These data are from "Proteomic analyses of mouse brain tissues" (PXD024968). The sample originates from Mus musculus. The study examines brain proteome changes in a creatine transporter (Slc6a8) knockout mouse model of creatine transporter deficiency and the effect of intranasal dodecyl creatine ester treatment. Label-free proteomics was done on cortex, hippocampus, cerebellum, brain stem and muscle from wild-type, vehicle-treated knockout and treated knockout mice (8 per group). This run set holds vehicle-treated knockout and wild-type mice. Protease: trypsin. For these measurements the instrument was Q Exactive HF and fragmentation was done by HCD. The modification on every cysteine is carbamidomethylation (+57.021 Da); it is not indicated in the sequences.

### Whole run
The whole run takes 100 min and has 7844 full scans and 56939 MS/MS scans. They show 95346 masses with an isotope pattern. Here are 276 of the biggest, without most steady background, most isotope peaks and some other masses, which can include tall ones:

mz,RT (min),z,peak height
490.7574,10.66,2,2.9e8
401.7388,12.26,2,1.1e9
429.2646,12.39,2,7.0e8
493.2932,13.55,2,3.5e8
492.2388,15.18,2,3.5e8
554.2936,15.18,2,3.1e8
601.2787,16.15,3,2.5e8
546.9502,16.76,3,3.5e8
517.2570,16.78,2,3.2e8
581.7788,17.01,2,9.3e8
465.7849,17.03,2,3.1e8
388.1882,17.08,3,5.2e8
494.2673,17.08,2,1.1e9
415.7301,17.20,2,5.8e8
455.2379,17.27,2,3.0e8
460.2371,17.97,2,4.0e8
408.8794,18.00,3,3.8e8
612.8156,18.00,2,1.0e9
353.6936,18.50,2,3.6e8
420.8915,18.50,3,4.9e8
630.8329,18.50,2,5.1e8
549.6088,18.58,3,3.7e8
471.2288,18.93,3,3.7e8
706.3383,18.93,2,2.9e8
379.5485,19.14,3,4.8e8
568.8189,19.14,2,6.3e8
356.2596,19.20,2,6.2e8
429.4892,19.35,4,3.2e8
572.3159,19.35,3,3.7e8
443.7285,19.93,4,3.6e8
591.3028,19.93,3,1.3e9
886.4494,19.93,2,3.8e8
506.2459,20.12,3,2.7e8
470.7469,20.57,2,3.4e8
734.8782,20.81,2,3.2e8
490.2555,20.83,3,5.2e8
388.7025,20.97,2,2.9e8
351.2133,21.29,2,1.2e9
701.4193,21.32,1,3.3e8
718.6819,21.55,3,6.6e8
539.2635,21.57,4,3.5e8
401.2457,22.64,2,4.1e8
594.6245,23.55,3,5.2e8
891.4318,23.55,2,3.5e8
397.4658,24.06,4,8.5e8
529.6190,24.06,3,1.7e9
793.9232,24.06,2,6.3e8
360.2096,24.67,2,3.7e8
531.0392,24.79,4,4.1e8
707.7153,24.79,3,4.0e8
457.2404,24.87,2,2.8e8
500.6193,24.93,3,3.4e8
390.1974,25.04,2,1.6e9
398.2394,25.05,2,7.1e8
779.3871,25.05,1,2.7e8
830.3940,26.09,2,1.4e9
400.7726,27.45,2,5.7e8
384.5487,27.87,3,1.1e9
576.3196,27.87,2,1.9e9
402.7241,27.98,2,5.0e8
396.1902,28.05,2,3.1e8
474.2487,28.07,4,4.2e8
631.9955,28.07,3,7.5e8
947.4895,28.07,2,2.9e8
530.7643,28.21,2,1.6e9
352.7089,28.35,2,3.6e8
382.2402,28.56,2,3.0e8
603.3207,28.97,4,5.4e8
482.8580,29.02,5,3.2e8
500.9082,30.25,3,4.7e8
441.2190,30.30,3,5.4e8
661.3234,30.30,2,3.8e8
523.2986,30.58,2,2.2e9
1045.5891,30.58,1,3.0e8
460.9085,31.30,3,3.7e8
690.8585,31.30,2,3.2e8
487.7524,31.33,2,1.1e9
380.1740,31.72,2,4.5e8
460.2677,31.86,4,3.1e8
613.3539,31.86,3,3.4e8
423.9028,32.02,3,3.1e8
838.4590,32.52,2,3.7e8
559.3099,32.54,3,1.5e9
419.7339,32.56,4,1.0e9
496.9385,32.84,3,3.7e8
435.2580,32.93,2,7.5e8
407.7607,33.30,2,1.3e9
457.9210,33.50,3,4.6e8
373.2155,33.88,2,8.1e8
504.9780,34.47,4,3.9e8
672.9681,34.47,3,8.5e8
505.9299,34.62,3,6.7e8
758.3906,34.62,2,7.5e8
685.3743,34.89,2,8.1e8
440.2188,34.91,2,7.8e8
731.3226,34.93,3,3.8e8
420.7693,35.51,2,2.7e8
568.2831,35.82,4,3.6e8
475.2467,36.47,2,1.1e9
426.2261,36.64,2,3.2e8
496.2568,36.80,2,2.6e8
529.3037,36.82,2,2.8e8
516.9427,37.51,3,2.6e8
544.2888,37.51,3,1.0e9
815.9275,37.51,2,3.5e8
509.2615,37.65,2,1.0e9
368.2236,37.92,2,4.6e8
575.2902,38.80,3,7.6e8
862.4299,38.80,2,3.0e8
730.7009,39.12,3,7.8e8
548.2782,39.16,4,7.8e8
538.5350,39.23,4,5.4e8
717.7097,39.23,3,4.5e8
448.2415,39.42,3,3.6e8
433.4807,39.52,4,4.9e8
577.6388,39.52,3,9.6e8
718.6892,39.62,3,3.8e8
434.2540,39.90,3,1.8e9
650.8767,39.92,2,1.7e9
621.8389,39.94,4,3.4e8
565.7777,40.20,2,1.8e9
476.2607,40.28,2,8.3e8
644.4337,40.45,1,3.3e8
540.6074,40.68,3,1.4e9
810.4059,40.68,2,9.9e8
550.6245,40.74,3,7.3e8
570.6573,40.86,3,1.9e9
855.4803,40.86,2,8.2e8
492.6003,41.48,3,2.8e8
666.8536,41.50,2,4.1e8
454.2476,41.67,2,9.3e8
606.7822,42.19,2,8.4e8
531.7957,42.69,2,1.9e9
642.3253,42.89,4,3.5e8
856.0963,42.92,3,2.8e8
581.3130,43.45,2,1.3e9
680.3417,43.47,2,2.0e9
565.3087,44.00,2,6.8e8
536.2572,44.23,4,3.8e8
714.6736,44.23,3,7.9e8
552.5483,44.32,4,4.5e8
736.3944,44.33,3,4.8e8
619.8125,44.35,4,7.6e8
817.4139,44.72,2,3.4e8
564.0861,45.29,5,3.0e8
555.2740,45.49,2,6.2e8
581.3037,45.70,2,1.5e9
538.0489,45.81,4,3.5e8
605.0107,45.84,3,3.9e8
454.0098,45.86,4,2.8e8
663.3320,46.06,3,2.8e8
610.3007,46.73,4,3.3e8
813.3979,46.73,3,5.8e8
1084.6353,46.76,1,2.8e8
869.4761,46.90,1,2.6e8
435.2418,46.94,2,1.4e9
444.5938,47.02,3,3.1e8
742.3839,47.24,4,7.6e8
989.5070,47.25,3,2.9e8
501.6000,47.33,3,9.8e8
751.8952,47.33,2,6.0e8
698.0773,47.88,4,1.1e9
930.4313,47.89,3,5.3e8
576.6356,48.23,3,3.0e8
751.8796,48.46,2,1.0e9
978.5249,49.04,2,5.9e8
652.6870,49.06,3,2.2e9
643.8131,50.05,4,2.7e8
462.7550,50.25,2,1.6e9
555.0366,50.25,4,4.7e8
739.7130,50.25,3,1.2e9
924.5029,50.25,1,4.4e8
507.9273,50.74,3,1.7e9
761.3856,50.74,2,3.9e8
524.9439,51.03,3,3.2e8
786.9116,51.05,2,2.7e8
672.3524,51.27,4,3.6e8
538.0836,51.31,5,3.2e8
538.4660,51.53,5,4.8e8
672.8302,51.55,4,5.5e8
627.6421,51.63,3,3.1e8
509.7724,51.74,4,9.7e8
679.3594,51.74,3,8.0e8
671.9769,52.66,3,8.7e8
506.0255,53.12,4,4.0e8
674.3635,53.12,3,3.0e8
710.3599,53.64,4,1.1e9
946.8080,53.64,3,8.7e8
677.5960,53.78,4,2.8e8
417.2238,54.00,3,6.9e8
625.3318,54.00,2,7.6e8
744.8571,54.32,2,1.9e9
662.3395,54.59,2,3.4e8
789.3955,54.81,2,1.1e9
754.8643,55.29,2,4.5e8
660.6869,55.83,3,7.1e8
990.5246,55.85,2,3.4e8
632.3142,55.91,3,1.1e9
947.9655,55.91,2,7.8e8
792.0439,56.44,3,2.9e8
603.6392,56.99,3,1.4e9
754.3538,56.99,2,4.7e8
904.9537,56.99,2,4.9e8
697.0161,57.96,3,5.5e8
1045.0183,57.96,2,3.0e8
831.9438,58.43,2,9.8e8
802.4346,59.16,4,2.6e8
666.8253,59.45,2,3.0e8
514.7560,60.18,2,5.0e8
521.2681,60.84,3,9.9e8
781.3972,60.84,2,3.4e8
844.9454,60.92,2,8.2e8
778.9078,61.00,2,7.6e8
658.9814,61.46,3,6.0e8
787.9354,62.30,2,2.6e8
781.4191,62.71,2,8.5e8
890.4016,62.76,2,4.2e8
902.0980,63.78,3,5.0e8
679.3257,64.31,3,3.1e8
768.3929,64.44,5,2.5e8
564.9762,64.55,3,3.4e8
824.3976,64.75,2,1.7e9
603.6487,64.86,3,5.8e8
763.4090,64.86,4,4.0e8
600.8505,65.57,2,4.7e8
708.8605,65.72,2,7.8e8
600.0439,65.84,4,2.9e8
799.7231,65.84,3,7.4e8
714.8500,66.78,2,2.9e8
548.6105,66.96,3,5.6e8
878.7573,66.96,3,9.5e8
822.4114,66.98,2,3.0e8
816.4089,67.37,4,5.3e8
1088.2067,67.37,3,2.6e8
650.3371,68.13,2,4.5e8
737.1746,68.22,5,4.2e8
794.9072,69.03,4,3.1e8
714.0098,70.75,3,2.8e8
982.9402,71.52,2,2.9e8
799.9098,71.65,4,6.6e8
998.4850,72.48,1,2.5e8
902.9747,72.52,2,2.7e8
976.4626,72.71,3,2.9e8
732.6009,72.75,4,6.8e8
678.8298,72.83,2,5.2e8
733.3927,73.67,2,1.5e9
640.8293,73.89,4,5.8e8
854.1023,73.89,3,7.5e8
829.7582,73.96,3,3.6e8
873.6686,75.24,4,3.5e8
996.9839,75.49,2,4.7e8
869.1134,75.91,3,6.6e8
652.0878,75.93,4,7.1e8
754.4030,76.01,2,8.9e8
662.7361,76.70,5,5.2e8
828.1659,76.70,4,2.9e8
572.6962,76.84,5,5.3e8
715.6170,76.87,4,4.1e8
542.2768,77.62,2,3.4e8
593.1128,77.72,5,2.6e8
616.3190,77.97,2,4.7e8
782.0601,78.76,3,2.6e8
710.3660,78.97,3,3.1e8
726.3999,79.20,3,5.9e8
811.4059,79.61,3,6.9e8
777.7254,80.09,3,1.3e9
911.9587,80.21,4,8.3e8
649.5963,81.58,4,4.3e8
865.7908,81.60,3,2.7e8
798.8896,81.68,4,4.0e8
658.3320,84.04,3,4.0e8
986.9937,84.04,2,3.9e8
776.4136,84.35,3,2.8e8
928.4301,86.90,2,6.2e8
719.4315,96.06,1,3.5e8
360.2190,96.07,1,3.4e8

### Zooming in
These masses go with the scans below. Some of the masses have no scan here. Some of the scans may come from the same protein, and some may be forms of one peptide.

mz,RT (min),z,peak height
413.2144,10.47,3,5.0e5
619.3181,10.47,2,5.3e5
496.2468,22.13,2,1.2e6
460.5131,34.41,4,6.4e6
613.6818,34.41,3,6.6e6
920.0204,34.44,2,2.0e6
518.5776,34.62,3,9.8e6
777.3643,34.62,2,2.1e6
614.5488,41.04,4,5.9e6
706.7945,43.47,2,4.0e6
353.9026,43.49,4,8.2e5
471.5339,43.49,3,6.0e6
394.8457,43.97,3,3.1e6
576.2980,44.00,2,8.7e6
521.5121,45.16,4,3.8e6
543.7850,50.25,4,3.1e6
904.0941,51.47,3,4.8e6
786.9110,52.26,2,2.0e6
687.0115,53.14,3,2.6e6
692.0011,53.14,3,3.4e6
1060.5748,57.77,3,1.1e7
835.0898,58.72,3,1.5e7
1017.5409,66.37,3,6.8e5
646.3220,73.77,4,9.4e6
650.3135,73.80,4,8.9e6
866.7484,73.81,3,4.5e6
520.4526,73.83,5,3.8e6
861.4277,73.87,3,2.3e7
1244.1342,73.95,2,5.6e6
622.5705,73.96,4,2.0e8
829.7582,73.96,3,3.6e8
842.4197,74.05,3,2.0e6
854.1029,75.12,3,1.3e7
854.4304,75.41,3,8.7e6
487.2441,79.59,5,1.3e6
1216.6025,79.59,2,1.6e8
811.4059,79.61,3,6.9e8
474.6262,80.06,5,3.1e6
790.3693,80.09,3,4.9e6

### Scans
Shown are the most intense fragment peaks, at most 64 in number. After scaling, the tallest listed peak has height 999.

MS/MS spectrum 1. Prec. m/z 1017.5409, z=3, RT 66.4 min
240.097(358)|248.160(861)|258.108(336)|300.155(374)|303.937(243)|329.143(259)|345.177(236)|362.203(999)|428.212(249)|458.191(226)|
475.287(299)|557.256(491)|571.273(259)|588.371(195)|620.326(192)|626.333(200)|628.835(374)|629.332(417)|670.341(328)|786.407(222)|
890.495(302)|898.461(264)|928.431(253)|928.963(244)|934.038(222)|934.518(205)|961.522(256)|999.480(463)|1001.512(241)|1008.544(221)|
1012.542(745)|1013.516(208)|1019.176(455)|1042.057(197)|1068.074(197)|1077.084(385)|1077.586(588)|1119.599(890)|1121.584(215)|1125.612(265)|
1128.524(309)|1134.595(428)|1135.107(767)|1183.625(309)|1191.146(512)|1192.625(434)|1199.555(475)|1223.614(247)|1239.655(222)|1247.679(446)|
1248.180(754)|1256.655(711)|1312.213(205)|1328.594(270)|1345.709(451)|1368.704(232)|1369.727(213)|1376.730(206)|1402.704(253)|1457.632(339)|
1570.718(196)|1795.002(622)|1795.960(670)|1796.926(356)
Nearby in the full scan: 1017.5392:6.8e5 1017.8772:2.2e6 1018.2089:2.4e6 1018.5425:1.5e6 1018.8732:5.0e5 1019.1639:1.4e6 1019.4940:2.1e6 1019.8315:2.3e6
Peptide candidates: {"VAEQELLDASERVQLLHTQNTSLINTK": "high, 99%"}
From: Myosin-4 (Myh4, Q5SX39)
Annotation: 240.097 (internal EQ-H2O), 248.160 (y2), 258.108 (internal EQ), 300.155 (b3), 329.143 (internal AEQ), 345.177 (y3-NH3), 362.203 (y3), 428.212 (b4), 458.191 (internal AEQE), 475.287 (y4), 557.256 (b5), 588.371 (y5), 620.326 (y11-NH3++), 628.835 (y11++), 629.332 (y11++ isotope), 670.341 (b6), 890.495 (y8), 898.461 (b8), 1001.512 (y9-NH3), 1068.074 (y19-H2O++), 1077.084 (y19++), 1077.586 (y19++ isotope), 1119.599 (y10), 1134.595 (y20++), 1135.107 (y20++ isotope), 1191.146 (y21++), 1223.614 (b22-NH3++), 1247.679 (y22++), 1248.180 (y22++ isotope), 1256.655 (y11), 1312.213 (y23++), 1369.727 (y12)

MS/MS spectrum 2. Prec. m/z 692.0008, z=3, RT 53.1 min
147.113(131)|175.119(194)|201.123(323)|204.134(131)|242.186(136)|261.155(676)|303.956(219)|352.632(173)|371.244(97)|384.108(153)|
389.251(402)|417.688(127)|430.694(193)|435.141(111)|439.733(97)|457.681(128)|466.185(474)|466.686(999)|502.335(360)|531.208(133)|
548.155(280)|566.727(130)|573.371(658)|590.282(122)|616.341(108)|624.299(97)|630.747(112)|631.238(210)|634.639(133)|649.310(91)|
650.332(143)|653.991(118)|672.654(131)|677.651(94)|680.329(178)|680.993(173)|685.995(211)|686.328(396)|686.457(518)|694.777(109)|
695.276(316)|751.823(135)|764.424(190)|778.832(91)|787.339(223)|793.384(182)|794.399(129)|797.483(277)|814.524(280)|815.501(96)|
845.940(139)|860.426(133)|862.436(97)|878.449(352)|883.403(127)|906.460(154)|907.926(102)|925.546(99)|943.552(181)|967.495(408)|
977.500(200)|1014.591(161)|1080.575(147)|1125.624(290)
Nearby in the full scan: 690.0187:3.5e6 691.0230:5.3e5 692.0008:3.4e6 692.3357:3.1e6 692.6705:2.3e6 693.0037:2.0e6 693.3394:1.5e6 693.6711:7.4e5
Peptide candidates: {"DLQHRLDEAEQLALKGGK plus an iron(III) ion in place of three protons (+52.911 Da), site not determined": "low, 45%", "DLQHRLDEAEQIALKGGK plus an iron(III) ion in place of three protons (+52.911 Da), site not determined": "low, 45%"}
Leucine and isoleucine cannot be told apart here.
From: Myosin-4 (Myh4, Q5SX39) (or a close relative)
Annotation (first sequence): 147.113 (y1), 201.123 (a2), 204.134 (y2), 242.186 (internal LK), 261.155 (y3), 389.251 (y4), 439.733 (b7++), 502.335 (y5), 573.371 (y6), 630.747 (b10++), 650.332 (b5), 685.995 (parent-H2O+++), 686.328 (parent-NH3+++), 686.457 (y7), 694.777 (b11++), 797.483 (y8-NH3), 814.524 (y8), 878.449 (b7), 925.546 (y9-H2O), 943.552 (y9), 1014.591 (y10)

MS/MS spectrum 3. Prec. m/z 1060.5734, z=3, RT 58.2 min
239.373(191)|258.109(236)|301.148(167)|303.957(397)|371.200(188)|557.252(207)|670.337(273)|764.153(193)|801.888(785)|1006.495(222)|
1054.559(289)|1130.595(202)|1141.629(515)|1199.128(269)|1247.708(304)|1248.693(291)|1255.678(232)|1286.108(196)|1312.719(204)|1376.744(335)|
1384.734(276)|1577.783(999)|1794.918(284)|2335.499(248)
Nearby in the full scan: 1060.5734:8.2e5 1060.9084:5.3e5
Peptide candidates: {"VAEQELLDASERVQ[Deamidated]LLHTQNTSLINTKK": "low, 45%", "VAEQELLDASERVQLLHTQN[Deamidated]TSLINTKK": "very low, 15%", "VAEQELLDASERVQLLHTQNTSLIN[Deamidated]TKK": "very low, 15%", "VAEQELLDASERVQLLHTQ[Deamidated]NTSLINTKK": "very low, 5%"}
These differ only in where the modification sits.
From: Myosin-4 (Myh4, Q5SX39), if the peptide is right
Annotation (first sequence): 557.252 (b5), 670.337 (b6), 1054.559 (parent-H2O+++), 1141.629 (y20++), 1199.128 (y21++), 1247.708 (y11), 1255.678 (y22++), 1376.744 (y24++), 1384.734 (y12)

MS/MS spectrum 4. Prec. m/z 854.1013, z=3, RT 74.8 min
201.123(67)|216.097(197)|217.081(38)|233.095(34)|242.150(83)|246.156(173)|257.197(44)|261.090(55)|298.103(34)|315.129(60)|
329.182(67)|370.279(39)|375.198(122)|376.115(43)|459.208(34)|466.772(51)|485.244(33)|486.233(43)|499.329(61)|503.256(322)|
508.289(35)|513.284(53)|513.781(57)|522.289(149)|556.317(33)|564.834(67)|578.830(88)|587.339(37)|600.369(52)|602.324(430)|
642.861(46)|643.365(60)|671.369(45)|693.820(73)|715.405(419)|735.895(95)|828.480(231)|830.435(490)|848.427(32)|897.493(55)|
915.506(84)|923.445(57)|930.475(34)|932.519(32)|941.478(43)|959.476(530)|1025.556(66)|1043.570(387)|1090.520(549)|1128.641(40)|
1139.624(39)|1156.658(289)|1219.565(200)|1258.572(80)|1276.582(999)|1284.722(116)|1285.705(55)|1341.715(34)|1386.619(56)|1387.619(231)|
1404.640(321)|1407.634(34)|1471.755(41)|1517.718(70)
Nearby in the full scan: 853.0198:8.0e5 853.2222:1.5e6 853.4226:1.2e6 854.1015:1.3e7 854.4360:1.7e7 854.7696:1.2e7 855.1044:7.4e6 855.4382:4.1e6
Peptide candidates: {"KKLETDISQIQGEMEDIVQEAR": "high, 99%"}
From: Myosin-4 (Myh4, Q5SX39) (or a close relative)
Annotation: 201.123 (internal IS), 216.097 (internal SQ), 217.081 (internal TD), 233.095 (internal EM-CO), 242.150 (internal QI), 246.156 (y2), 257.197 (b2), 261.090 (internal EM), 315.129 (internal QGE), 329.182 (internal ISQ), 370.279 (b3), 375.198 (y3), 376.115 (internal MED), 459.208 (internal LETD), 485.244 (y4-H2O), 486.233 (y4-NH3), 503.256 (y4), 513.284 (b9-H2O++), 513.781 (b9-NH3++), 522.289 (b9++), 578.830 (b10++), 600.369 (b5), 602.324 (y5), 642.861 (b11++), 643.365 (b11++ isotope), 671.369 (b12++), 693.820 (y12-H2O++), 735.895 (b13++), 828.480 (b7), 830.435 (y7), 848.427 (parent-NH3+++), 897.493 (b8-H2O), 915.506 (b8), 923.445 (b16++), 959.476 (y8), 1025.556 (b9-H2O), 1043.570 (b9), 1090.520 (y9), 1139.624 (b10-NH3), 1156.658 (b10), 1219.565 (y10), 1258.572 (y11-H2O), 1276.582 (y11), 1284.722 (b11), 1386.619 (y12-H2O), 1387.619 (y12-NH3), 1404.640 (y12), 1517.718 (y13)

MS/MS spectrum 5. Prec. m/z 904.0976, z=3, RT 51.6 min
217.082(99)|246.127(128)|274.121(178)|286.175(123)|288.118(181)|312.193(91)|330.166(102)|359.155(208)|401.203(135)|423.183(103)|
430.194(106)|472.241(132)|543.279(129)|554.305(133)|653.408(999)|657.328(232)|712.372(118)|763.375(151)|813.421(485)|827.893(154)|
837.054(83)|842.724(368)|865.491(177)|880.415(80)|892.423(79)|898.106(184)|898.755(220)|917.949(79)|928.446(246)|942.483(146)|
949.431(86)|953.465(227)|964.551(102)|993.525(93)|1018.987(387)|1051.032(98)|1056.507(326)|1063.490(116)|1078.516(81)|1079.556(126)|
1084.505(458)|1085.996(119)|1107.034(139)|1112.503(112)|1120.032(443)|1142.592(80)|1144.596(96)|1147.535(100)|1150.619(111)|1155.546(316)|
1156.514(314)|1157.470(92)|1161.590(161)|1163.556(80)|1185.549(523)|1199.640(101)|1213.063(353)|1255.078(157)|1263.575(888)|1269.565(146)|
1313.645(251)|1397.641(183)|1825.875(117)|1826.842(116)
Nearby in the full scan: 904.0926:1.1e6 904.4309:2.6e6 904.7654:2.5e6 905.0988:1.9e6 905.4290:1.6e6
Peptide candidates: {"AITDAAMMAEELKKEQDTSAHLER + a sodium ion in place of a proton (+21.982 Da) (site open)": "fairly high, 90%"}
From: Myosin-4 (Myh4, Q5SX39) (or a close relative)
Annotation: 217.082 (internal TD), 274.121 (internal AAM), 286.175 (b3), 288.118 (internal TDA), 330.166 (internal ITD), 359.155 (internal TDAA), 401.203 (b4), 472.241 (b5), 543.279 (b6), 554.305 (y4), 657.328 (y11++), 712.372 (y6), 763.375 (b14++), 813.421 (y7), 827.893 (b15++), 842.724 (y22+++), 880.415 (y23+++), 898.106 (parent-H2O+++), 917.949 (y15++), 928.446 (y8), 949.431 (b17++), 953.465 (y16++), 1018.987 (y17++), 1056.507 (y9), 1084.505 (y18++), 1120.032 (y19++), 1147.535 (b21++), 1155.546 (y20++), 1185.549 (y10), 1213.063 (y21++), 1255.078 (y22-NH3++), 1263.575 (y22++), 1269.565 (b12), 1313.645 (y11), 1397.641 (b13)

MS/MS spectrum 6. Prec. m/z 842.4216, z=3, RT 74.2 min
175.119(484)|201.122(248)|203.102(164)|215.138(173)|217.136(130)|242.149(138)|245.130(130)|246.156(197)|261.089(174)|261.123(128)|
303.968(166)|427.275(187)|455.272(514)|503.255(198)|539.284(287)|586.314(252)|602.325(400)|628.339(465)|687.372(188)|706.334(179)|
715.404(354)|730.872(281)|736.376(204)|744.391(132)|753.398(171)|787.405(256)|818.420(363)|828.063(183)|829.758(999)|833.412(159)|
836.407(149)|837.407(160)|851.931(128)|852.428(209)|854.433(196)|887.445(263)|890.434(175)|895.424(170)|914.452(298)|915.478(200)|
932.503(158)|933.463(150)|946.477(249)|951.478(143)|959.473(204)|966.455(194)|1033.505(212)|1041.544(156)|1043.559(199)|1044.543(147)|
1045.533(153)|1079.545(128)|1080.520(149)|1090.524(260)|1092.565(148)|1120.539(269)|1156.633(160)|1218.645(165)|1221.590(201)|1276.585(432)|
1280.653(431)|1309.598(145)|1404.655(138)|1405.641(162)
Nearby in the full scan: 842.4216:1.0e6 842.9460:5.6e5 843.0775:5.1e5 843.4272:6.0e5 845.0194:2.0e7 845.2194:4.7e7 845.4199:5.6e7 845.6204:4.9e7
Peptide candidates: not identified

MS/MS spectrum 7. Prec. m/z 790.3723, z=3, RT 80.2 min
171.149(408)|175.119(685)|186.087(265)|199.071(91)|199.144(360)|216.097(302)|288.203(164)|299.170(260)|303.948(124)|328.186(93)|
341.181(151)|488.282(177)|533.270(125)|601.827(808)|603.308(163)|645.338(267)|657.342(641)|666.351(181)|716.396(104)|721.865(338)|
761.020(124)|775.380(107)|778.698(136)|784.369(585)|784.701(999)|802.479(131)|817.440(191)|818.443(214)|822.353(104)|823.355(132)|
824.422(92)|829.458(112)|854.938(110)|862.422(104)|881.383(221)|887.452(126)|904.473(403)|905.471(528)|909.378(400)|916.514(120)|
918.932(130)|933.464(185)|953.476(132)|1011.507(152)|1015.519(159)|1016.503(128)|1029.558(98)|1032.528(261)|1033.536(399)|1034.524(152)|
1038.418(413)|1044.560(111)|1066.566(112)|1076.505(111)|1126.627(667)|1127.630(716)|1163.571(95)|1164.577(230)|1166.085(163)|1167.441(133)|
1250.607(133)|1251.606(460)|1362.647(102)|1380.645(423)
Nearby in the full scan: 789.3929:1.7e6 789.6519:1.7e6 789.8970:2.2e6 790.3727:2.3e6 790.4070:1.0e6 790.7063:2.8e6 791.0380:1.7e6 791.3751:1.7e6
Peptide candidates: {"ANLMQAEIEELRASLEQTER with a calcium ion in place of two protons (+37.947 Da) (unlocalised)": "fairly high, 90%"}
From: Myosin-4 (Myh4, Q5SX39)
Annotation: 175.119 (y1), 186.087 (b2), 299.170 (b3), 533.270 (y4), 601.827 (y10++), 657.342 (y11-H2O++), 666.351 (y11++), 721.865 (y12-H2O++), 775.380 (y6), 784.369 (parent-H2O+++), 784.701 (parent-NH3+++), 862.422 (y7), 881.383 (a8), 909.378 (b8), 918.932 (b16++), 933.464 (y8), 1038.418 (b9)

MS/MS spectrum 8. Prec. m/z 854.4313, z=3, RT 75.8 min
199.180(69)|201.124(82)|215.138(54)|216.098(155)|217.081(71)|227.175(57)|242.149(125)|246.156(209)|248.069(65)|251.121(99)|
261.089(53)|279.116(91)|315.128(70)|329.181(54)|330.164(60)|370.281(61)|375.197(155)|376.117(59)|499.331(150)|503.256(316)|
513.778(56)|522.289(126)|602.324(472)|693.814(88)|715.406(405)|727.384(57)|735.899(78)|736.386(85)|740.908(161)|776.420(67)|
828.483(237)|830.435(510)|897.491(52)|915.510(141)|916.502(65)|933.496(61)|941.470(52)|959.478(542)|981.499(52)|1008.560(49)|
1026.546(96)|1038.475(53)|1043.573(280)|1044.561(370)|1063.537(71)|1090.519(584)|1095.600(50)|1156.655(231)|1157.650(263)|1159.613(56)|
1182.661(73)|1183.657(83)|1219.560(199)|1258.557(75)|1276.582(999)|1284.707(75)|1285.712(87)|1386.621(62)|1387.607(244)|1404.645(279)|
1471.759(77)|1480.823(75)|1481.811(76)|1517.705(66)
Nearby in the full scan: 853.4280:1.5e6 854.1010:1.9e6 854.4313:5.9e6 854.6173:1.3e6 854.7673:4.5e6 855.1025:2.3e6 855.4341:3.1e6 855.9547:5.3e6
Peptide candidates: {"KKLETDISQIQGEMEDIVQEAR picked at isotope +1": "medium, 75%", "KKLETDISQ[Deamidated]IQGEMEDIVQEAR": "very low, 5%", "KKLETDISQIQ[Deamidated]GEMEDIVQEAR": "very low, 5%"}
From: Myosin-4 (Myh4, Q5SX39) (or a close relative)
Annotation (first sequence): 201.124 (internal IS), 216.098 (internal SQ), 217.081 (internal TD), 242.149 (internal QI), 246.156 (y2), 261.089 (internal EM), 315.128 (internal QGE), 329.181 (internal ISQ), 330.164 (internal TDI), 370.281 (b3), 375.197 (y3), 376.117 (internal MED), 503.256 (y4), 513.778 (b9-NH3++), 522.289 (b9++), 602.324 (y5), 693.814 (y12-H2O++), 727.384 (b13-NH3++), 735.899 (b13++), 828.483 (b7), 830.435 (y7), 915.510 (b8), 941.470 (y8-H2O), 959.478 (y8), 1026.546 (b9-NH3), 1043.573 (b9), 1090.519 (y9), 1156.655 (b10), 1157.650 (b10 isotope), 1219.560 (y10), 1276.582 (y11), 1284.707 (b11), 1285.712 (b11 isotope), 1386.621 (y12-H2O), 1387.607 (y12-NH3), 1404.645 (y12)

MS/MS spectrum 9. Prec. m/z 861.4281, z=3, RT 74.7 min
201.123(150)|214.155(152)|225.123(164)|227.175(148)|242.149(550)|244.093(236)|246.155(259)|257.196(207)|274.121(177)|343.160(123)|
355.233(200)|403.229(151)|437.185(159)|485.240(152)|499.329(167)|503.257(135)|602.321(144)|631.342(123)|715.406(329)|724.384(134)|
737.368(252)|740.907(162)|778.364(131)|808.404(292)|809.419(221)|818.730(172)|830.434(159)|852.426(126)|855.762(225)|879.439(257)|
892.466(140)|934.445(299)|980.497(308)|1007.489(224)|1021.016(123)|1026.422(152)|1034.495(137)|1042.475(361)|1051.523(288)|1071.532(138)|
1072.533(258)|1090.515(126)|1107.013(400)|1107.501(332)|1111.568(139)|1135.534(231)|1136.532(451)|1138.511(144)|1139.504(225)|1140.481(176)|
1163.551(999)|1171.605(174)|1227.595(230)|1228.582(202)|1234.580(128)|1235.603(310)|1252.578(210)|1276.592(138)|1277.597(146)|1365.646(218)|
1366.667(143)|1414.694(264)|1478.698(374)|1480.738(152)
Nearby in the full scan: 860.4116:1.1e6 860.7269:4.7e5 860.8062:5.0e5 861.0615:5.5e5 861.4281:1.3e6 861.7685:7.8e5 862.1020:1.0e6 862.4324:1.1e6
Compared with scan 4, the neutral mass is about 21.98 Da heavier. The peaks in common include that scan's b2, y2, y4, y5, y7, y9 and y11. Moved by the same mass, divided by the ion's charge: that scan's b16++ to 934.445.
Peptide candidates: {"KKLETDISQIQGEMEDIVQEAR with a sodium ion in place of a proton (+21.982 Da) (unlocalised)": "fairly high, 90%"}
From: Myosin-4 (Myh4, Q5SX39) (or a close relative)
Annotation: 246.155 (y2), 257.196 (b2), 485.240 (y4-H2O), 499.329 (b4), 503.257 (y4), 602.321 (y5), 715.406 (y6), 737.368 (b6), 818.730 (y21+++), 830.434 (y7), 855.762 (parent-NH3+++), 934.445 (b16++), 1042.475 (y18++), 1090.515 (y9), 1107.013 (y19++), 1163.551 (y20++), 1227.595 (y21++), 1276.592 (y11), 1277.597 (y11 isotope)

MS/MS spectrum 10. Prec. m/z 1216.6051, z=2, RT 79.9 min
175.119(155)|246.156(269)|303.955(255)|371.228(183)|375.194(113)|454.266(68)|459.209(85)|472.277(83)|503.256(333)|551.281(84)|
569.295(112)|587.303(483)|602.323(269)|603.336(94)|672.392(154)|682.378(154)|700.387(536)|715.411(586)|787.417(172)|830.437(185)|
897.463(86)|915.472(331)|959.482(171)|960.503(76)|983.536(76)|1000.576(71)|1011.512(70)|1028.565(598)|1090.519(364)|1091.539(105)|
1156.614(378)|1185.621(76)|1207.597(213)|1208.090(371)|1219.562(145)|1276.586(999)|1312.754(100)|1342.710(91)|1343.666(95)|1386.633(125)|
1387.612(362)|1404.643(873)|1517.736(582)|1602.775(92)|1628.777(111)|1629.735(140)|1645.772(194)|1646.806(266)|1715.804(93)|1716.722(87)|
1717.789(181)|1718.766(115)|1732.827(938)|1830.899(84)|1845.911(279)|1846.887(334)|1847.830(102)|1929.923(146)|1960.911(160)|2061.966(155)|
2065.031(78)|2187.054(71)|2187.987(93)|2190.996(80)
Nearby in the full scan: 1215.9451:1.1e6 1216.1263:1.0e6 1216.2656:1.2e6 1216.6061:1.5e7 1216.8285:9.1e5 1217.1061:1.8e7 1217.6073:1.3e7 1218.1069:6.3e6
Against scan 4, this peptide measures about 128.09 Da lighter. Shared peaks include that scan's y5, y7, y8, y9, y10, y11, y12 and y13. Moved by the same mass: scan 4's b5 to 472.277 (b4 here), b7 to 700.387 (b6 here), b8 to 787.417 (b7 here), b9 to 915.472 (b8 here), b10 to 1028.565 (b9 here).
Peptide candidates: {"KLETDISQIQGEMEDIVQEAR": "high, 99%"}
From: Myosin-4 (Myh4, Q5SX39) (or a close relative)
Annotation: 175.119 (y1), 246.156 (y2), 371.228 (b3), 375.194 (y3), 454.266 (b4-H2O), 459.209 (internal LETD), 472.277 (b4), 503.256 (y4), 569.295 (b5-H2O), 587.303 (b5), 602.323 (y5), 672.392 (a6), 682.378 (b6-H2O), 700.387 (b6), 715.411 (y6), 787.417 (b7), 830.437 (y7), 897.463 (b8-H2O), 915.472 (b8), 959.482 (y8), 1028.565 (b9), 1090.519 (y9), 1156.614 (b10), 1207.597 (parent-H2O++), 1208.090 (parent-NH3++), 1219.562 (y10), 1276.586 (y11), 1342.710 (b12), 1386.633 (y12-H2O), 1387.612 (y12-NH3), 1404.643 (y12), 1517.736 (y13), 1602.775 (b14), 1628.777 (y14-NH3), 1645.772 (y14), 1715.804 (y15-NH3), 1717.789 (b15), 1732.827 (y15), 1830.899 (b16), 1845.911 (y16), 1929.923 (b17), 1960.911 (y17), 2061.966 (y18), 2187.054 (b19), 2190.996 (y19)

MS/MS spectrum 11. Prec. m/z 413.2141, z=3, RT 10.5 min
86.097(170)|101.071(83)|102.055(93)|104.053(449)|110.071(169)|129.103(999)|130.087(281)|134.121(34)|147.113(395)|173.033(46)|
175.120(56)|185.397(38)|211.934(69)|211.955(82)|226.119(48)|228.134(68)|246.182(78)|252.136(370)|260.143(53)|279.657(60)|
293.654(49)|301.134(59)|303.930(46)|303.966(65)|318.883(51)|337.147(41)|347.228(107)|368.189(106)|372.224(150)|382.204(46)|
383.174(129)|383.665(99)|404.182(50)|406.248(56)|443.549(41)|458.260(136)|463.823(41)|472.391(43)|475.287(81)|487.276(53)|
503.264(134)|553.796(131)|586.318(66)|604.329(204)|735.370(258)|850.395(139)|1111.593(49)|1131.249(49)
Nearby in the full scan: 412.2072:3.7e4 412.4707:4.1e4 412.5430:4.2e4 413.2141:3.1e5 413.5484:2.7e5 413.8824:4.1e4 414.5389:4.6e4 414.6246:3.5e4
Peptide candidates: {"MKKN[Deamidated]MEQTVK": "high, 99%"}
From: Myosin-4 (Myh4, Q5SX39) (or a close relative)
Annotation: 101.071 (Imm-Q), 102.055 (Imm-E), 104.053 (Imm-M), 129.103 (y1-H2O), 130.087 (y1-NH3), 147.113 (y1), 246.182 (y2), 252.136 (b4++), 260.143 (b2), 347.228 (y3), 368.189 (y6++), 372.224 (internal KKN[Deamidated]), 458.260 (y4-NH3), 475.287 (y4), 503.264 (b4), 553.796 (y9++), 586.318 (y5-H2O), 604.329 (y5), 735.370 (y6), 850.395 (y7)

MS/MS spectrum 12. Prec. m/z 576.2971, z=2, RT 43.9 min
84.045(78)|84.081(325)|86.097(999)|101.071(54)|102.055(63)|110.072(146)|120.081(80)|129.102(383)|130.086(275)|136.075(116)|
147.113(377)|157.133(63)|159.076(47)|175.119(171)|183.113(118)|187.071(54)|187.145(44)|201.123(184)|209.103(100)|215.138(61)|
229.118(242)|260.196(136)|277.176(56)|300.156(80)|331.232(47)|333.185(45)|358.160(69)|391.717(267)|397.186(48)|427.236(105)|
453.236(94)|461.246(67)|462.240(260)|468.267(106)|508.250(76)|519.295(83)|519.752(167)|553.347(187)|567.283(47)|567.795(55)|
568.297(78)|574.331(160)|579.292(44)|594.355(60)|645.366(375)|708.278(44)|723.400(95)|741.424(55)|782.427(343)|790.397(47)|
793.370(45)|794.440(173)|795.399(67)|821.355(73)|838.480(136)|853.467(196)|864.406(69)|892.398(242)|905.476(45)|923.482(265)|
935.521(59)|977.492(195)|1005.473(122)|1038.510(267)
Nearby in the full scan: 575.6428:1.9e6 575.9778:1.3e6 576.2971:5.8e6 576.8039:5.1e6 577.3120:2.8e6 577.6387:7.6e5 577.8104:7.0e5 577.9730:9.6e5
Peptide candidates: {"LDEAEQLALK plus a sodium ion in place of a proton (+21.982 Da), site not determined": "low, 45%", "LDEAEQIALK plus a sodium ion in place of a proton (+21.982 Da), site not determined": "low, 45%"}
Leucine and isoleucine cannot be told apart here.
From: Myosin-4 (Myh4, Q5SX39) (or a close relative)
Annotation (first sequence): 84.045 (Imm-E-H2O), 84.081 (Imm-K-NH3), 86.097 (Imm-L/I), 101.071 (Imm-Q), 102.055 (Imm-E), 129.102 (y1-H2O), 130.086 (y1-NH3), 147.113 (y1), 201.123 (a2), 229.118 (b2), 260.196 (y2), 331.232 (y3), 358.160 (b3), 453.236 (y8-H2O++), 462.240 (y8++), 519.752 (y9++), 567.795 (parent-NH3++), 708.278 (b6), 723.400 (y6), 793.370 (a7), 794.440 (y7), 821.355 (b7), 864.406 (a8), 892.398 (b8), 905.476 (y8-H2O), 923.482 (y8), 977.492 (a9), 1005.473 (b9), 1038.510 (y9)

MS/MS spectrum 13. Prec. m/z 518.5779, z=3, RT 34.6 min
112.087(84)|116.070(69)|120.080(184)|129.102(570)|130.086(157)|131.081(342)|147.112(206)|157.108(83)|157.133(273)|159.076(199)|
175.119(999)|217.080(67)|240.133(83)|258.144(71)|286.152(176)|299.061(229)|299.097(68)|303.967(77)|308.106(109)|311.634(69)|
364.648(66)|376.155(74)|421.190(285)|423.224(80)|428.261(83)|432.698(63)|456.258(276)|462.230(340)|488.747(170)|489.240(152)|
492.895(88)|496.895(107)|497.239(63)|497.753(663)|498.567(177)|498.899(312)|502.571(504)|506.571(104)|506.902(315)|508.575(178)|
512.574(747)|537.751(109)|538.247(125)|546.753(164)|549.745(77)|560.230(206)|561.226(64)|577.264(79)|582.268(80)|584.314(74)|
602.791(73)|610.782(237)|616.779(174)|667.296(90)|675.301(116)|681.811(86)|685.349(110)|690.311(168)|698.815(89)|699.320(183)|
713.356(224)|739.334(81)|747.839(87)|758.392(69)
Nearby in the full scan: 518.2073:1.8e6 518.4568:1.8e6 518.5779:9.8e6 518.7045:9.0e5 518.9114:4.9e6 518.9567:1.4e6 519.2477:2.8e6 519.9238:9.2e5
Peptide candidates: {"RVAEQELLDASER, carrying a calcium ion in place of two protons (+37.947 Da) at an undetermined site": "fairly high, 90%"}
From: Myosin-4 (Myh4, Q5SX39)
Annotation: 112.087 (Imm-R-NH3), 120.080 (b2-NH3++), 157.108 (y1-H2O), 175.119 (y1), 286.152 (y2-H2O), 376.155 (b6++), 428.261 (a4), 432.698 (b7++), 456.258 (b4), 462.230 (y4), 489.240 (b8++), 512.574 (parent-H2O+++), 537.751 (b9-H2O++), 538.247 (b9-NH3++), 546.753 (b9++), 549.745 (y9++), 560.230 (y5-NH3), 577.264 (y5), 582.268 (b10++), 584.314 (b5), 616.779 (b11-H2O++), 690.311 (b12++), 699.320 (y12++)

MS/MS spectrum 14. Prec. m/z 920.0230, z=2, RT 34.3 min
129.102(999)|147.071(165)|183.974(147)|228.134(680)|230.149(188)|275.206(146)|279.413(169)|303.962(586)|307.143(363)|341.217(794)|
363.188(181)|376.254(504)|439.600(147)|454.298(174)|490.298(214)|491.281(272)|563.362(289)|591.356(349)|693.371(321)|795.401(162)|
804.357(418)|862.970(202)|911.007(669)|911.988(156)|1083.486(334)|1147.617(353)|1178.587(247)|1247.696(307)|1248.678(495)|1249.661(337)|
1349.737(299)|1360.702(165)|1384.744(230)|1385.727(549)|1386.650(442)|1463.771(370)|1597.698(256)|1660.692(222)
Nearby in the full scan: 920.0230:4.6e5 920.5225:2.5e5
Peptide candidates: {"VQLLHTQNTSLIN[Deamidated]TKK": "fairly high, 90%"}
From: Myosin-4 (Myh4, Q5SX39) (or a close relative)
Annotation: 129.102 (y1-H2O), 228.134 (b2), 230.149 (internal TK), 275.206 (y2), 341.217 (b3), 376.254 (y3), 454.298 (b4), 491.281 (y4), 563.362 (a5), 591.356 (b5), 693.371 (y12++), 911.007 (parent-H2O++), 1147.617 (y10), 1248.678 (y11), 1385.727 (y12), 1463.771 (b13)

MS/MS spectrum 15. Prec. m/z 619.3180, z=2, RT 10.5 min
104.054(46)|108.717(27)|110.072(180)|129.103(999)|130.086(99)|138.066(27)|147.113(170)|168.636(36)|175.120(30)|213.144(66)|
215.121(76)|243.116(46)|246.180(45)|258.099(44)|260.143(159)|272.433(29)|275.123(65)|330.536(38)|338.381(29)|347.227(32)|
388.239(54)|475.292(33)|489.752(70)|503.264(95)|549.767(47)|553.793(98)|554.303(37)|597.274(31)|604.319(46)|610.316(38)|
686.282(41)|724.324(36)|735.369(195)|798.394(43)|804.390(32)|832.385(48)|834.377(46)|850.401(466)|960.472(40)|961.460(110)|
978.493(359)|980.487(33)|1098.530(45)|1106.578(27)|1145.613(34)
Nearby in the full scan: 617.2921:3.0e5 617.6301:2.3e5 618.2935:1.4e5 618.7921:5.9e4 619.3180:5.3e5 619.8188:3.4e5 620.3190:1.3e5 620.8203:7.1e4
Same neutral mass as scan 11, in a different charge state and at about the same time. The peaks in common include that scan's y1, y2, y3, y4, y5, y6, y7 and y9++.
Peptide candidates: {"MKKN[Deamidated]MEQTVK": "high, 99%"}
From: Myosin-4 (Myh4, Q5SX39) (or a close relative)
Annotation: 104.054 (Imm-M), 129.103 (y1-H2O), 130.086 (y1-NH3), 147.113 (y1), 243.116 (b2-NH3), 246.180 (y2), 260.143 (b2), 347.227 (y3), 388.239 (b3), 475.292 (y4), 489.752 (y8++), 503.264 (b4), 553.793 (y9++), 604.319 (y5), 610.316 (parent-H2O++), 735.369 (y6), 832.385 (y7-H2O), 850.401 (y7), 960.472 (y8-H2O), 961.460 (y8-NH3), 978.493 (y8), 1106.578 (y9)

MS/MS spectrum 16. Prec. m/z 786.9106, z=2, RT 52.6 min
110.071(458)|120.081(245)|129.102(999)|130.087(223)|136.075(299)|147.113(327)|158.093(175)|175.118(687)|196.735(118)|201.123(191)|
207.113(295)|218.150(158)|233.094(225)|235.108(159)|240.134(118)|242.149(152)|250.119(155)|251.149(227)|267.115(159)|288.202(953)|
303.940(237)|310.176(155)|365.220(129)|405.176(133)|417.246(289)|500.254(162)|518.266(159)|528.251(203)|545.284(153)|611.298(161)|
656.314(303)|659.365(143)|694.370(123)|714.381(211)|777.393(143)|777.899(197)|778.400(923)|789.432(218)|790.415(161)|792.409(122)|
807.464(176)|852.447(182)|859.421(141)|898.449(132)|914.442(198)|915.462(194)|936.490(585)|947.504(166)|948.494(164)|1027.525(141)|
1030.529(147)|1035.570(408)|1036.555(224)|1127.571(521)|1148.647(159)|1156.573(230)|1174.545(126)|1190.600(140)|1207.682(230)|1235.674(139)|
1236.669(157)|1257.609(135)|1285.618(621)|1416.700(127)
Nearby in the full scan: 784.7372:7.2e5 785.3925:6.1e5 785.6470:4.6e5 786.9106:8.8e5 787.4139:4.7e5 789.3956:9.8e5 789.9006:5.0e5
Peptide candidates: {"RANLMQAEIEELR": "high, 99%"}
From: Myosin-4 (Myh4, Q5SX39)
Annotation: 158.093 (y1-NH3), 175.118 (y1), 288.202 (y2), 417.246 (y3), 659.365 (y5), 714.381 (b6), 777.899 (parent-H2O++), 778.400 (parent-NH3++), 914.442 (b8), 1027.525 (b9), 1156.573 (b10), 1285.618 (b11), 1416.700 (y12)

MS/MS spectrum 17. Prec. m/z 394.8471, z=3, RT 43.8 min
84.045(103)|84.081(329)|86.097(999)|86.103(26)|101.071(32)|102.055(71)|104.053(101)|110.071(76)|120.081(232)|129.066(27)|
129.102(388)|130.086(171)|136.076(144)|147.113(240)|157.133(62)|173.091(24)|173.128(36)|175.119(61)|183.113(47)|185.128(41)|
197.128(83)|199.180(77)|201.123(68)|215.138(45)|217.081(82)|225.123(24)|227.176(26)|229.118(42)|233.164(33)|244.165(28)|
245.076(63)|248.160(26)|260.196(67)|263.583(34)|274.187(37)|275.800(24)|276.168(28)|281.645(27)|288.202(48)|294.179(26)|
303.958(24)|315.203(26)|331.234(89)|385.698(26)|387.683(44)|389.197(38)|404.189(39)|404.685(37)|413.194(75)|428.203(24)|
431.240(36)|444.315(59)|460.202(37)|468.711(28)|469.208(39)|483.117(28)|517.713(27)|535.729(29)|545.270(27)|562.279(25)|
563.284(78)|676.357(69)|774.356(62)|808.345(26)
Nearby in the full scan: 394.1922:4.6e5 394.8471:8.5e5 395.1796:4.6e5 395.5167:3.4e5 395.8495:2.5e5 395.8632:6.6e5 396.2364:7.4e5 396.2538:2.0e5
Peptide candidates: {"LDEAEQLALK with an iron(III) ion in place of three protons (+52.911 Da) (unlocalised)": "low, 45%", "LDEAEQIALK plus an iron(III) ion in place of three protons (+52.911 Da), site not determined": "low, 45%"}
Leucine and isoleucine cannot be told apart here.
From: Myosin-4 (Myh4, Q5SX39) (or a close relative)
Annotation (first sequence): 84.045 (Imm-E-H2O), 84.081 (Imm-K-NH3), 86.097 (Imm-L/I), 101.071 (Imm-Q), 102.055 (Imm-E), 129.102 (y1-H2O), 130.086 (y1-NH3), 147.113 (y1), 201.123 (a2), 229.118 (b2), 260.196 (y2), 331.234 (y3), 444.315 (y4), 808.345 (y7-NH3)

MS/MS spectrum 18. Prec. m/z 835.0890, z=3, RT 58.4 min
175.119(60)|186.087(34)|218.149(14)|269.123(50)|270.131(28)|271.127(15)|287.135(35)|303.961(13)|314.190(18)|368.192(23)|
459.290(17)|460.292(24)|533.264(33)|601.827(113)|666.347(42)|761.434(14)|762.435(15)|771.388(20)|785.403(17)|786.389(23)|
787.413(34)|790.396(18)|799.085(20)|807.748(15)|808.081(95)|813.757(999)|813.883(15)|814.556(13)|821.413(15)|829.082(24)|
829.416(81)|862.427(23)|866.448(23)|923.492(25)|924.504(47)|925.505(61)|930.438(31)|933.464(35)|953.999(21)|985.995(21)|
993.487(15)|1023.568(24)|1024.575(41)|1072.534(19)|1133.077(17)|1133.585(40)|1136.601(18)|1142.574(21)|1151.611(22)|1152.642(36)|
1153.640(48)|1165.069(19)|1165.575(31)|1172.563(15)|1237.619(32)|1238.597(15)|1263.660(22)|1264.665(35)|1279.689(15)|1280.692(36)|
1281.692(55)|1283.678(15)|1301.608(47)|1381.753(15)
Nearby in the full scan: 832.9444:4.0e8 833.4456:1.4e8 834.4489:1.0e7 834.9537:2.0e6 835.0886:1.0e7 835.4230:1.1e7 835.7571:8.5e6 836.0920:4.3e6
Against scan 7, the neutral mass is about 134.15 Da heavier. Recurring here: that scan's y1, y4, y7, y8, y10++ and y11++. Moved by the same mass, divided by the ion's charge: that scan's b9 to 1172.563 (b10 here), b16++ to 985.995 (b17++ here).
Peptide candidates: {"RANLM[Oxidation]QAEIEELRASLEQTER": "fairly high, 90%"}
From: Myosin-4 (Myh4, Q5SX39)
Annotation: 175.119 (y1), 287.135 (y2-NH3), 314.190 (a3), 533.264 (y4), 601.827 (y10++), 666.347 (y11++), 787.413 (y13++), 813.757 (parent-CH4SO+++), 821.413 (b14++), 829.082 (parent-H2O+++), 829.416 (parent-NH3+++), 862.427 (y7), 866.448 (b8-CH4SO), 930.438 (b8), 933.464 (y8), 985.995 (b17++), 1072.534 (y9-NH3), 1165.069 (b20++), 1165.575 (y20-NH3++), 1172.563 (b10), 1301.608 (b11)

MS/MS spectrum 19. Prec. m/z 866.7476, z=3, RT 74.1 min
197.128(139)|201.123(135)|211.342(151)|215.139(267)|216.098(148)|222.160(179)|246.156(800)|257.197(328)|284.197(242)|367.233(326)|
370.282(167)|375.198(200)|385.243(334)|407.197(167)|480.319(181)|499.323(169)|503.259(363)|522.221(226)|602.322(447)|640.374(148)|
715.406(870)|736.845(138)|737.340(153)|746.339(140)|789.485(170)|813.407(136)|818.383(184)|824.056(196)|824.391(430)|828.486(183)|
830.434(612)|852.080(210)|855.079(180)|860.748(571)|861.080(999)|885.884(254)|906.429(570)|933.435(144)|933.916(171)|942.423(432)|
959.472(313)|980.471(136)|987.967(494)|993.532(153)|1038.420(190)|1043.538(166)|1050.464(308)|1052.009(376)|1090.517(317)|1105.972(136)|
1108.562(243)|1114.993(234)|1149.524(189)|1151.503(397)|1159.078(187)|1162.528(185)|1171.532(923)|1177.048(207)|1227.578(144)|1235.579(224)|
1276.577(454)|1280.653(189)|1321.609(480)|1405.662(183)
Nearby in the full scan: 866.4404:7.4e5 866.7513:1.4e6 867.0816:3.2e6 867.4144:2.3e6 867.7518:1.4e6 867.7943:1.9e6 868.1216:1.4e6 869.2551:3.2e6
Compared with scan 4, the neutral mass is about 37.94 Da heavier. The peaks in common include that scan's b7, y2, y3, y4, y5, y7, y8 and y9. Moved by the same mass, divided by the ion's charge: that scan's b16++ to 942.423.
Peptide candidates: {"KKLETDISQIQGEMEDIVQEAR with a calcium ion in place of two protons (+37.947 Da); the site is not settled": "fairly high, 90%"}
From: Myosin-4 (Myh4, Q5SX39) (or a close relative)
Annotation: 201.123 (internal IS), 216.098 (internal SQ), 246.156 (y2), 257.197 (b2), 370.282 (b3), 375.198 (y3), 499.323 (b4), 503.259 (y4), 602.322 (y5), 715.406 (b6), 813.407 (y7-NH3), 824.056 (y21+++), 824.391 (y21+++ isotope), 828.486 (b7), 830.434 (y7), 860.748 (parent-H2O+++), 861.080 (parent-NH3+++), 885.884 (y15++), 933.916 (b16-NH3++), 942.423 (b16++), 959.472 (y8), 1050.464 (y18++), 1090.517 (y9), 1105.972 (y19-H2O++), 1114.993 (y19++), 1162.528 (y20-H2O++), 1171.532 (y20++), 1177.048 (b20++), 1235.579 (y21++)

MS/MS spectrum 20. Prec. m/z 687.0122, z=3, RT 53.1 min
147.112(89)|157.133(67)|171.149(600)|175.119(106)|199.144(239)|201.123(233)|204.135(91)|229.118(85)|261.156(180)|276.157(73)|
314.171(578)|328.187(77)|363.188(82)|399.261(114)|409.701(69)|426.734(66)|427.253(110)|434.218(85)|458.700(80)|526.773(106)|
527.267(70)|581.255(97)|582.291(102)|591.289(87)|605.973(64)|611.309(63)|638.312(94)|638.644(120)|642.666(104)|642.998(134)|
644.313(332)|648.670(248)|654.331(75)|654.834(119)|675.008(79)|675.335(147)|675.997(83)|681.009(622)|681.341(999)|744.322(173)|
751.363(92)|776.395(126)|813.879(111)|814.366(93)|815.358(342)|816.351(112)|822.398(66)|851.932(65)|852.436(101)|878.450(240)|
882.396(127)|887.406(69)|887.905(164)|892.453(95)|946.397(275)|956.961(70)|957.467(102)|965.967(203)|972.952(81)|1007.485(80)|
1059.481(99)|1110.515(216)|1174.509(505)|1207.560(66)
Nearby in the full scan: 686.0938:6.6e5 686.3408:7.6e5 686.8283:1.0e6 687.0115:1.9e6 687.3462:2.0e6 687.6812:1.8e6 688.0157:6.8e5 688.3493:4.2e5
Peptide candidates: unidentified

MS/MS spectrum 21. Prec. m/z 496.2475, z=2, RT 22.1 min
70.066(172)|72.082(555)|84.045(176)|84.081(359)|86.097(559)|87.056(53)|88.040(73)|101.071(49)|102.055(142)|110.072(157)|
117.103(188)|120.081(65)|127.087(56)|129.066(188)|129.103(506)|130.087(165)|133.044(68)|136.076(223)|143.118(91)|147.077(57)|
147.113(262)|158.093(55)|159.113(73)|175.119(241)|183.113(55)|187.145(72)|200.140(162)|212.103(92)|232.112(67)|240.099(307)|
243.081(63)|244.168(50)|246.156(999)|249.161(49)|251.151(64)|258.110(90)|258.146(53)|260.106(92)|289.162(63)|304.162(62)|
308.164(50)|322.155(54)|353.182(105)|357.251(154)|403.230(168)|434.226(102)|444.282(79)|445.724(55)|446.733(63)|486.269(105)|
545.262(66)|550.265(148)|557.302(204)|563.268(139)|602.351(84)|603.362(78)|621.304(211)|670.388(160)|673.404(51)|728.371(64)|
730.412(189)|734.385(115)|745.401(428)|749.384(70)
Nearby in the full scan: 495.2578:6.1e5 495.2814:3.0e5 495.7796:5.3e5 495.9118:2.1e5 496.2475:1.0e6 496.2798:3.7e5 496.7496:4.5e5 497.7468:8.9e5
Peptide candidates: {"EQLAM[Oxidation]VER": "high, 99%"}
From: Myosin-4 (Myh4, Q5SX39) (or a close relative)
Annotation: 72.082 (Imm-V), 84.045 (Imm-E-H2O), 86.097 (Imm-L/I), 101.071 (Imm-Q), 102.055 (a1), 158.093 (y1-NH3), 175.119 (y1), 240.099 (b2-H2O), 258.110 (b2), 304.162 (y2), 353.182 (b3-H2O), 403.230 (y3), 486.269 (y4-CH4SO), 550.265 (y4), 557.302 (y5-CH4SO), 621.304 (y5), 670.388 (y6-CH4SO), 734.385 (y6)
Probable second peptide in the scan: VCGASASPLK, 2+, precursor 495.26. Ions: 147.113 (y1), 260.106 (b2), 357.251 (y3), 444.282 (y4), 602.351 (y6), 730.412 (y8)

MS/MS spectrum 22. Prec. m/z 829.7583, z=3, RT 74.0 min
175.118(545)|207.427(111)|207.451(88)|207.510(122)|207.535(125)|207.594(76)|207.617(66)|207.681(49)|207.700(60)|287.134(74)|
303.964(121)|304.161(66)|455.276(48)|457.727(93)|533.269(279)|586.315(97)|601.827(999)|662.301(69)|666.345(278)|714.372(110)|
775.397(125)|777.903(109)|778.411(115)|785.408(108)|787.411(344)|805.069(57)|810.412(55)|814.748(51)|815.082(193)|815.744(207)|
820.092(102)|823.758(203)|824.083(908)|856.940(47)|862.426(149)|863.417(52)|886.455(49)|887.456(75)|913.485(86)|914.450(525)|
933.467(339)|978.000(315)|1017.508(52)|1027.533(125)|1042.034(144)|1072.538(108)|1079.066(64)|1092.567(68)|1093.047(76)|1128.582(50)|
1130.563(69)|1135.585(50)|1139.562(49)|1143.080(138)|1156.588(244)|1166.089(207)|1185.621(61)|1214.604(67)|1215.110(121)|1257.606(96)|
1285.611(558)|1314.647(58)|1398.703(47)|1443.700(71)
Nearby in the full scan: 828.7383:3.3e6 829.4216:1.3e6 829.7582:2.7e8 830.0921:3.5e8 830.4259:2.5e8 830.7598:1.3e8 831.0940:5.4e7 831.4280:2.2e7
Against scan 18, the neutral mass is about 15.99 Da lighter. The peaks in common include scan 18's y1, y4, y7, y8, y10++, y11++ and y13++. Moved by the same mass, divided by the ion's charge: scan 18's b8 to 914.450, b10 to 1156.588, b11 to 1285.611, b17++ to 978.000.
Peptide candidates: {"RANLMQAEIEELRASLEQTER": "high, 99%"}
From: Myosin-4 (Myh4, Q5SX39)
Annotation: 175.118 (y1), 287.134 (y2-NH3), 304.161 (y2), 455.276 (b4), 457.727 (b8++), 533.269 (y4), 586.315 (b5), 601.827 (y10++), 662.301 (y5), 666.345 (y11++), 714.372 (b6), 775.397 (y6), 777.903 (b13++), 778.411 (y13-H2O++), 785.408 (b7), 787.411 (y13++), 823.758 (parent-H2O+++), 824.083 (parent-NH3+++), 856.940 (b15++), 862.426 (y7), 886.455 (a8), 887.456 (y15++), 913.485 (b16++), 914.450 (b8), 933.467 (y8), 978.000 (b17++), 1027.533 (b9), 1042.034 (b18++), 1072.538 (y9-NH3), 1092.567 (b19++), 1128.582 (a10), 1130.563 (y19++), 1139.562 (b10-NH3), 1156.588 (b10), 1166.089 (y20++), 1185.621 (y10-NH3), 1285.611 (b11), 1314.647 (y11-NH3), 1398.703 (b12), 1443.700 (y12-NH3)

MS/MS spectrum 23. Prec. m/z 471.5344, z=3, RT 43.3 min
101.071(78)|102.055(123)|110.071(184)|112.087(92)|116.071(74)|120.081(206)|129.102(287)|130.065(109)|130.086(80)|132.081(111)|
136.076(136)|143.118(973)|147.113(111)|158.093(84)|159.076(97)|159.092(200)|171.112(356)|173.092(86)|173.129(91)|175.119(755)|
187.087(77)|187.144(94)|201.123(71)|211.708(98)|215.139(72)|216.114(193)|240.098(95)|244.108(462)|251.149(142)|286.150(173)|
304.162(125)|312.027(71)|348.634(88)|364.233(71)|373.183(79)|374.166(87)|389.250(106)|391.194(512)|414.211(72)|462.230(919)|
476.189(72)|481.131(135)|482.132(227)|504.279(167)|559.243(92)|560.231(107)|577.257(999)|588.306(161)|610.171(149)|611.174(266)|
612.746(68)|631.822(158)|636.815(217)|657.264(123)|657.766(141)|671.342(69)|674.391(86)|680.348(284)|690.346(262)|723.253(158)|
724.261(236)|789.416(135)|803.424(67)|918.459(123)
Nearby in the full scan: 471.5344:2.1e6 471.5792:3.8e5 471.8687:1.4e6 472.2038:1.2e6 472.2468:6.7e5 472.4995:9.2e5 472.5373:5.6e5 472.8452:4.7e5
Compared with scan 13, this peptide measures about 141.13 Da lighter. Shared peaks include scan 13's y1, y4 and y5.
Peptide candidates: {"VAEQELLDASER with an iron(III) ion in place of three protons (+52.911 Da); the site is not settled": "fairly high, 90%"}
From: Myosin-4 (Myh4, Q5SX39)
Annotation: 101.071 (Imm-Q), 102.055 (Imm-E), 112.087 (Imm-R-NH3), 143.118 (a2), 158.093 (y1-NH3), 159.076 (internal AS), 171.112 (b2), 175.119 (y1), 286.150 (y2-H2O), 304.162 (y2), 373.183 (y3-H2O), 374.166 (y3-NH3), 391.194 (y3), 462.230 (y4), 481.131 (b4), 559.243 (y5-H2O), 560.231 (y5-NH3), 577.257 (y5), 610.171 (b5), 612.746 (y10-H2O++), 657.264 (y11++), 657.766 (y11++ isotope), 690.346 (y6), 723.253 (b6), 803.424 (y7)

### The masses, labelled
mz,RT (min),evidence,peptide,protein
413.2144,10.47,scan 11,MKKN[Deamidated]MEQTVK,Myh4 (or a close relative)
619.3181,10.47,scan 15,MKKN[Deamidated]MEQTVK,Myh4 (or a close relative)
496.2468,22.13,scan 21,EQLAM[Oxidation]VER,Myh4 (or a close relative)
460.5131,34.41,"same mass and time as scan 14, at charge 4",VQLLHTQNTSLIN[Deamidated]TKK,Myh4 (or a close relative)
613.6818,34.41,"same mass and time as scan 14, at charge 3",VQLLHTQNTSLIN[Deamidated]TKK,Myh4 (or a close relative)
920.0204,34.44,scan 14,VQLLHTQNTSLIN[Deamidated]TKK,Myh4 (or a close relative)
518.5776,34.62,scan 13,"RVAEQELLDASER and a calcium ion in place of two protons (+37.947 Da), position not fixed by the fragments",Myh4
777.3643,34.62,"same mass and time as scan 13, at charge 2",RVAEQELLDASER with a calcium ion in place of two protons (+37.947 Da); the site is not settled,Myh4
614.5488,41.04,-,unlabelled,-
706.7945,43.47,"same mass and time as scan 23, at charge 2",VAEQELLDASER with an iron(III) ion in place of three protons (+52.911 Da) (unlocalised),Myh4
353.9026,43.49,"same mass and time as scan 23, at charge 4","VAEQELLDASER plus an iron(III) ion in place of three protons (+52.911 Da), site not determined",Myh4
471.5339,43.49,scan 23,"VAEQELLDASER and an iron(III) ion in place of three protons (+52.911 Da), position not fixed by the fragments",Myh4
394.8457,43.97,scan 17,"LDEAEQLALK plus an iron(III) ion in place of three protons (+52.911 Da), site not determined (I or L uncertain)",Myh4 (or a close relative)
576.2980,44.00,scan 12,"LDEAEQLALK, carrying a sodium ion in place of a proton (+21.982 Da) at an undetermined site (I or L uncertain)",Myh4 (or a close relative)
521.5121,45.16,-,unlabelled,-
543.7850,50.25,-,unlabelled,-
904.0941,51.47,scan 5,"AITDAAMMAEELKKEQDTSAHLER, carrying a sodium ion in place of a proton (+21.982 Da) at an undetermined site",Myh4 (or a close relative)
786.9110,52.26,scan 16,RANLMQAEIEELR,Myh4
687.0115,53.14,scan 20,unlabelled,-
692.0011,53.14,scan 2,"DLQHRLDEAEQLALKGGK and an iron(III) ion in place of three protons (+52.911 Da), position not fixed by the fragments (I or L uncertain)",Myh4 (or a close relative)
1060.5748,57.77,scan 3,VAEQELLDASERVQ[Deamidated]LLHTQNTSLINTKK (only a guess),"Myh4, if the peptide is right"
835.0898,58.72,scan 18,RANLM[Oxidation]QAEIEELRASLEQTER,Myh4
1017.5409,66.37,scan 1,VAEQELLDASERVQLLHTQNTSLINTK,Myh4
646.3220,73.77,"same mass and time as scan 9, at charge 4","KKLETDISQIQGEMEDIVQEAR, carrying a sodium ion in place of a proton (+21.982 Da) at an undetermined site",Myh4 (or a close relative)
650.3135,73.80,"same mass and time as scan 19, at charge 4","KKLETDISQIQGEMEDIVQEAR, carrying a calcium ion in place of two protons (+37.947 Da) at an undetermined site",Myh4 (or a close relative)
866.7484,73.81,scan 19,"KKLETDISQIQGEMEDIVQEAR and a calcium ion in place of two protons (+37.947 Da), position not fixed by the fragments",Myh4 (or a close relative)
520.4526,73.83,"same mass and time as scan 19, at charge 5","KKLETDISQIQGEMEDIVQEAR and a calcium ion in place of two protons (+37.947 Da), position not fixed by the fragments",Myh4 (or a close relative)
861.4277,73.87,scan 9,KKLETDISQIQGEMEDIVQEAR with a sodium ion in place of a proton (+21.982 Da); the site is not settled,Myh4 (or a close relative)
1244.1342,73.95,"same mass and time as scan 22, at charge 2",RANLMQAEIEELRASLEQTER,Myh4
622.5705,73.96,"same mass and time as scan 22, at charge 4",RANLMQAEIEELRASLEQTER,Myh4
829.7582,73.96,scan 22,RANLMQAEIEELRASLEQTER,Myh4
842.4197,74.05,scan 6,unlabelled,-
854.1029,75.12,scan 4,KKLETDISQIQGEMEDIVQEAR,Myh4 (or a close relative)
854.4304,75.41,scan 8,KKLETDISQIQGEMEDIVQEAR picked at isotope +1 (modification uncertain),Myh4 (or a close relative)
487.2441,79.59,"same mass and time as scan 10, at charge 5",KLETDISQIQGEMEDIVQEAR,Myh4 (or a close relative)
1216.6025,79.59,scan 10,KLETDISQIQGEMEDIVQEAR,Myh4 (or a close relative)
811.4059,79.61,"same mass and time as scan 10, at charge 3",KLETDISQIQGEMEDIVQEAR,Myh4 (or a close relative)
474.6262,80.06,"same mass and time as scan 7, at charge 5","ANLMQAEIEELRASLEQTER plus a calcium ion in place of two protons (+37.947 Da), site not determined",Myh4
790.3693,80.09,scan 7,"ANLMQAEIEELRASLEQTER and a calcium ion in place of two protons (+37.947 Da), position not fixed by the fragments",Myh4

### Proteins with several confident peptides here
- Scans 1, 2, 4, 5, 7, 8, 9, 10, 11, 12, 13, 14, 15, 16, 17, 18, 19, 21, 22 and 23: 14 peptides of Myosin-4 (Myh4, Q5SX39). These scans cover residues 1673-1701, 1704-1753 and 1762-1813 of its 1939 residues. 8 of the peptides could also come from a close relative. Scan 3 may belong here too.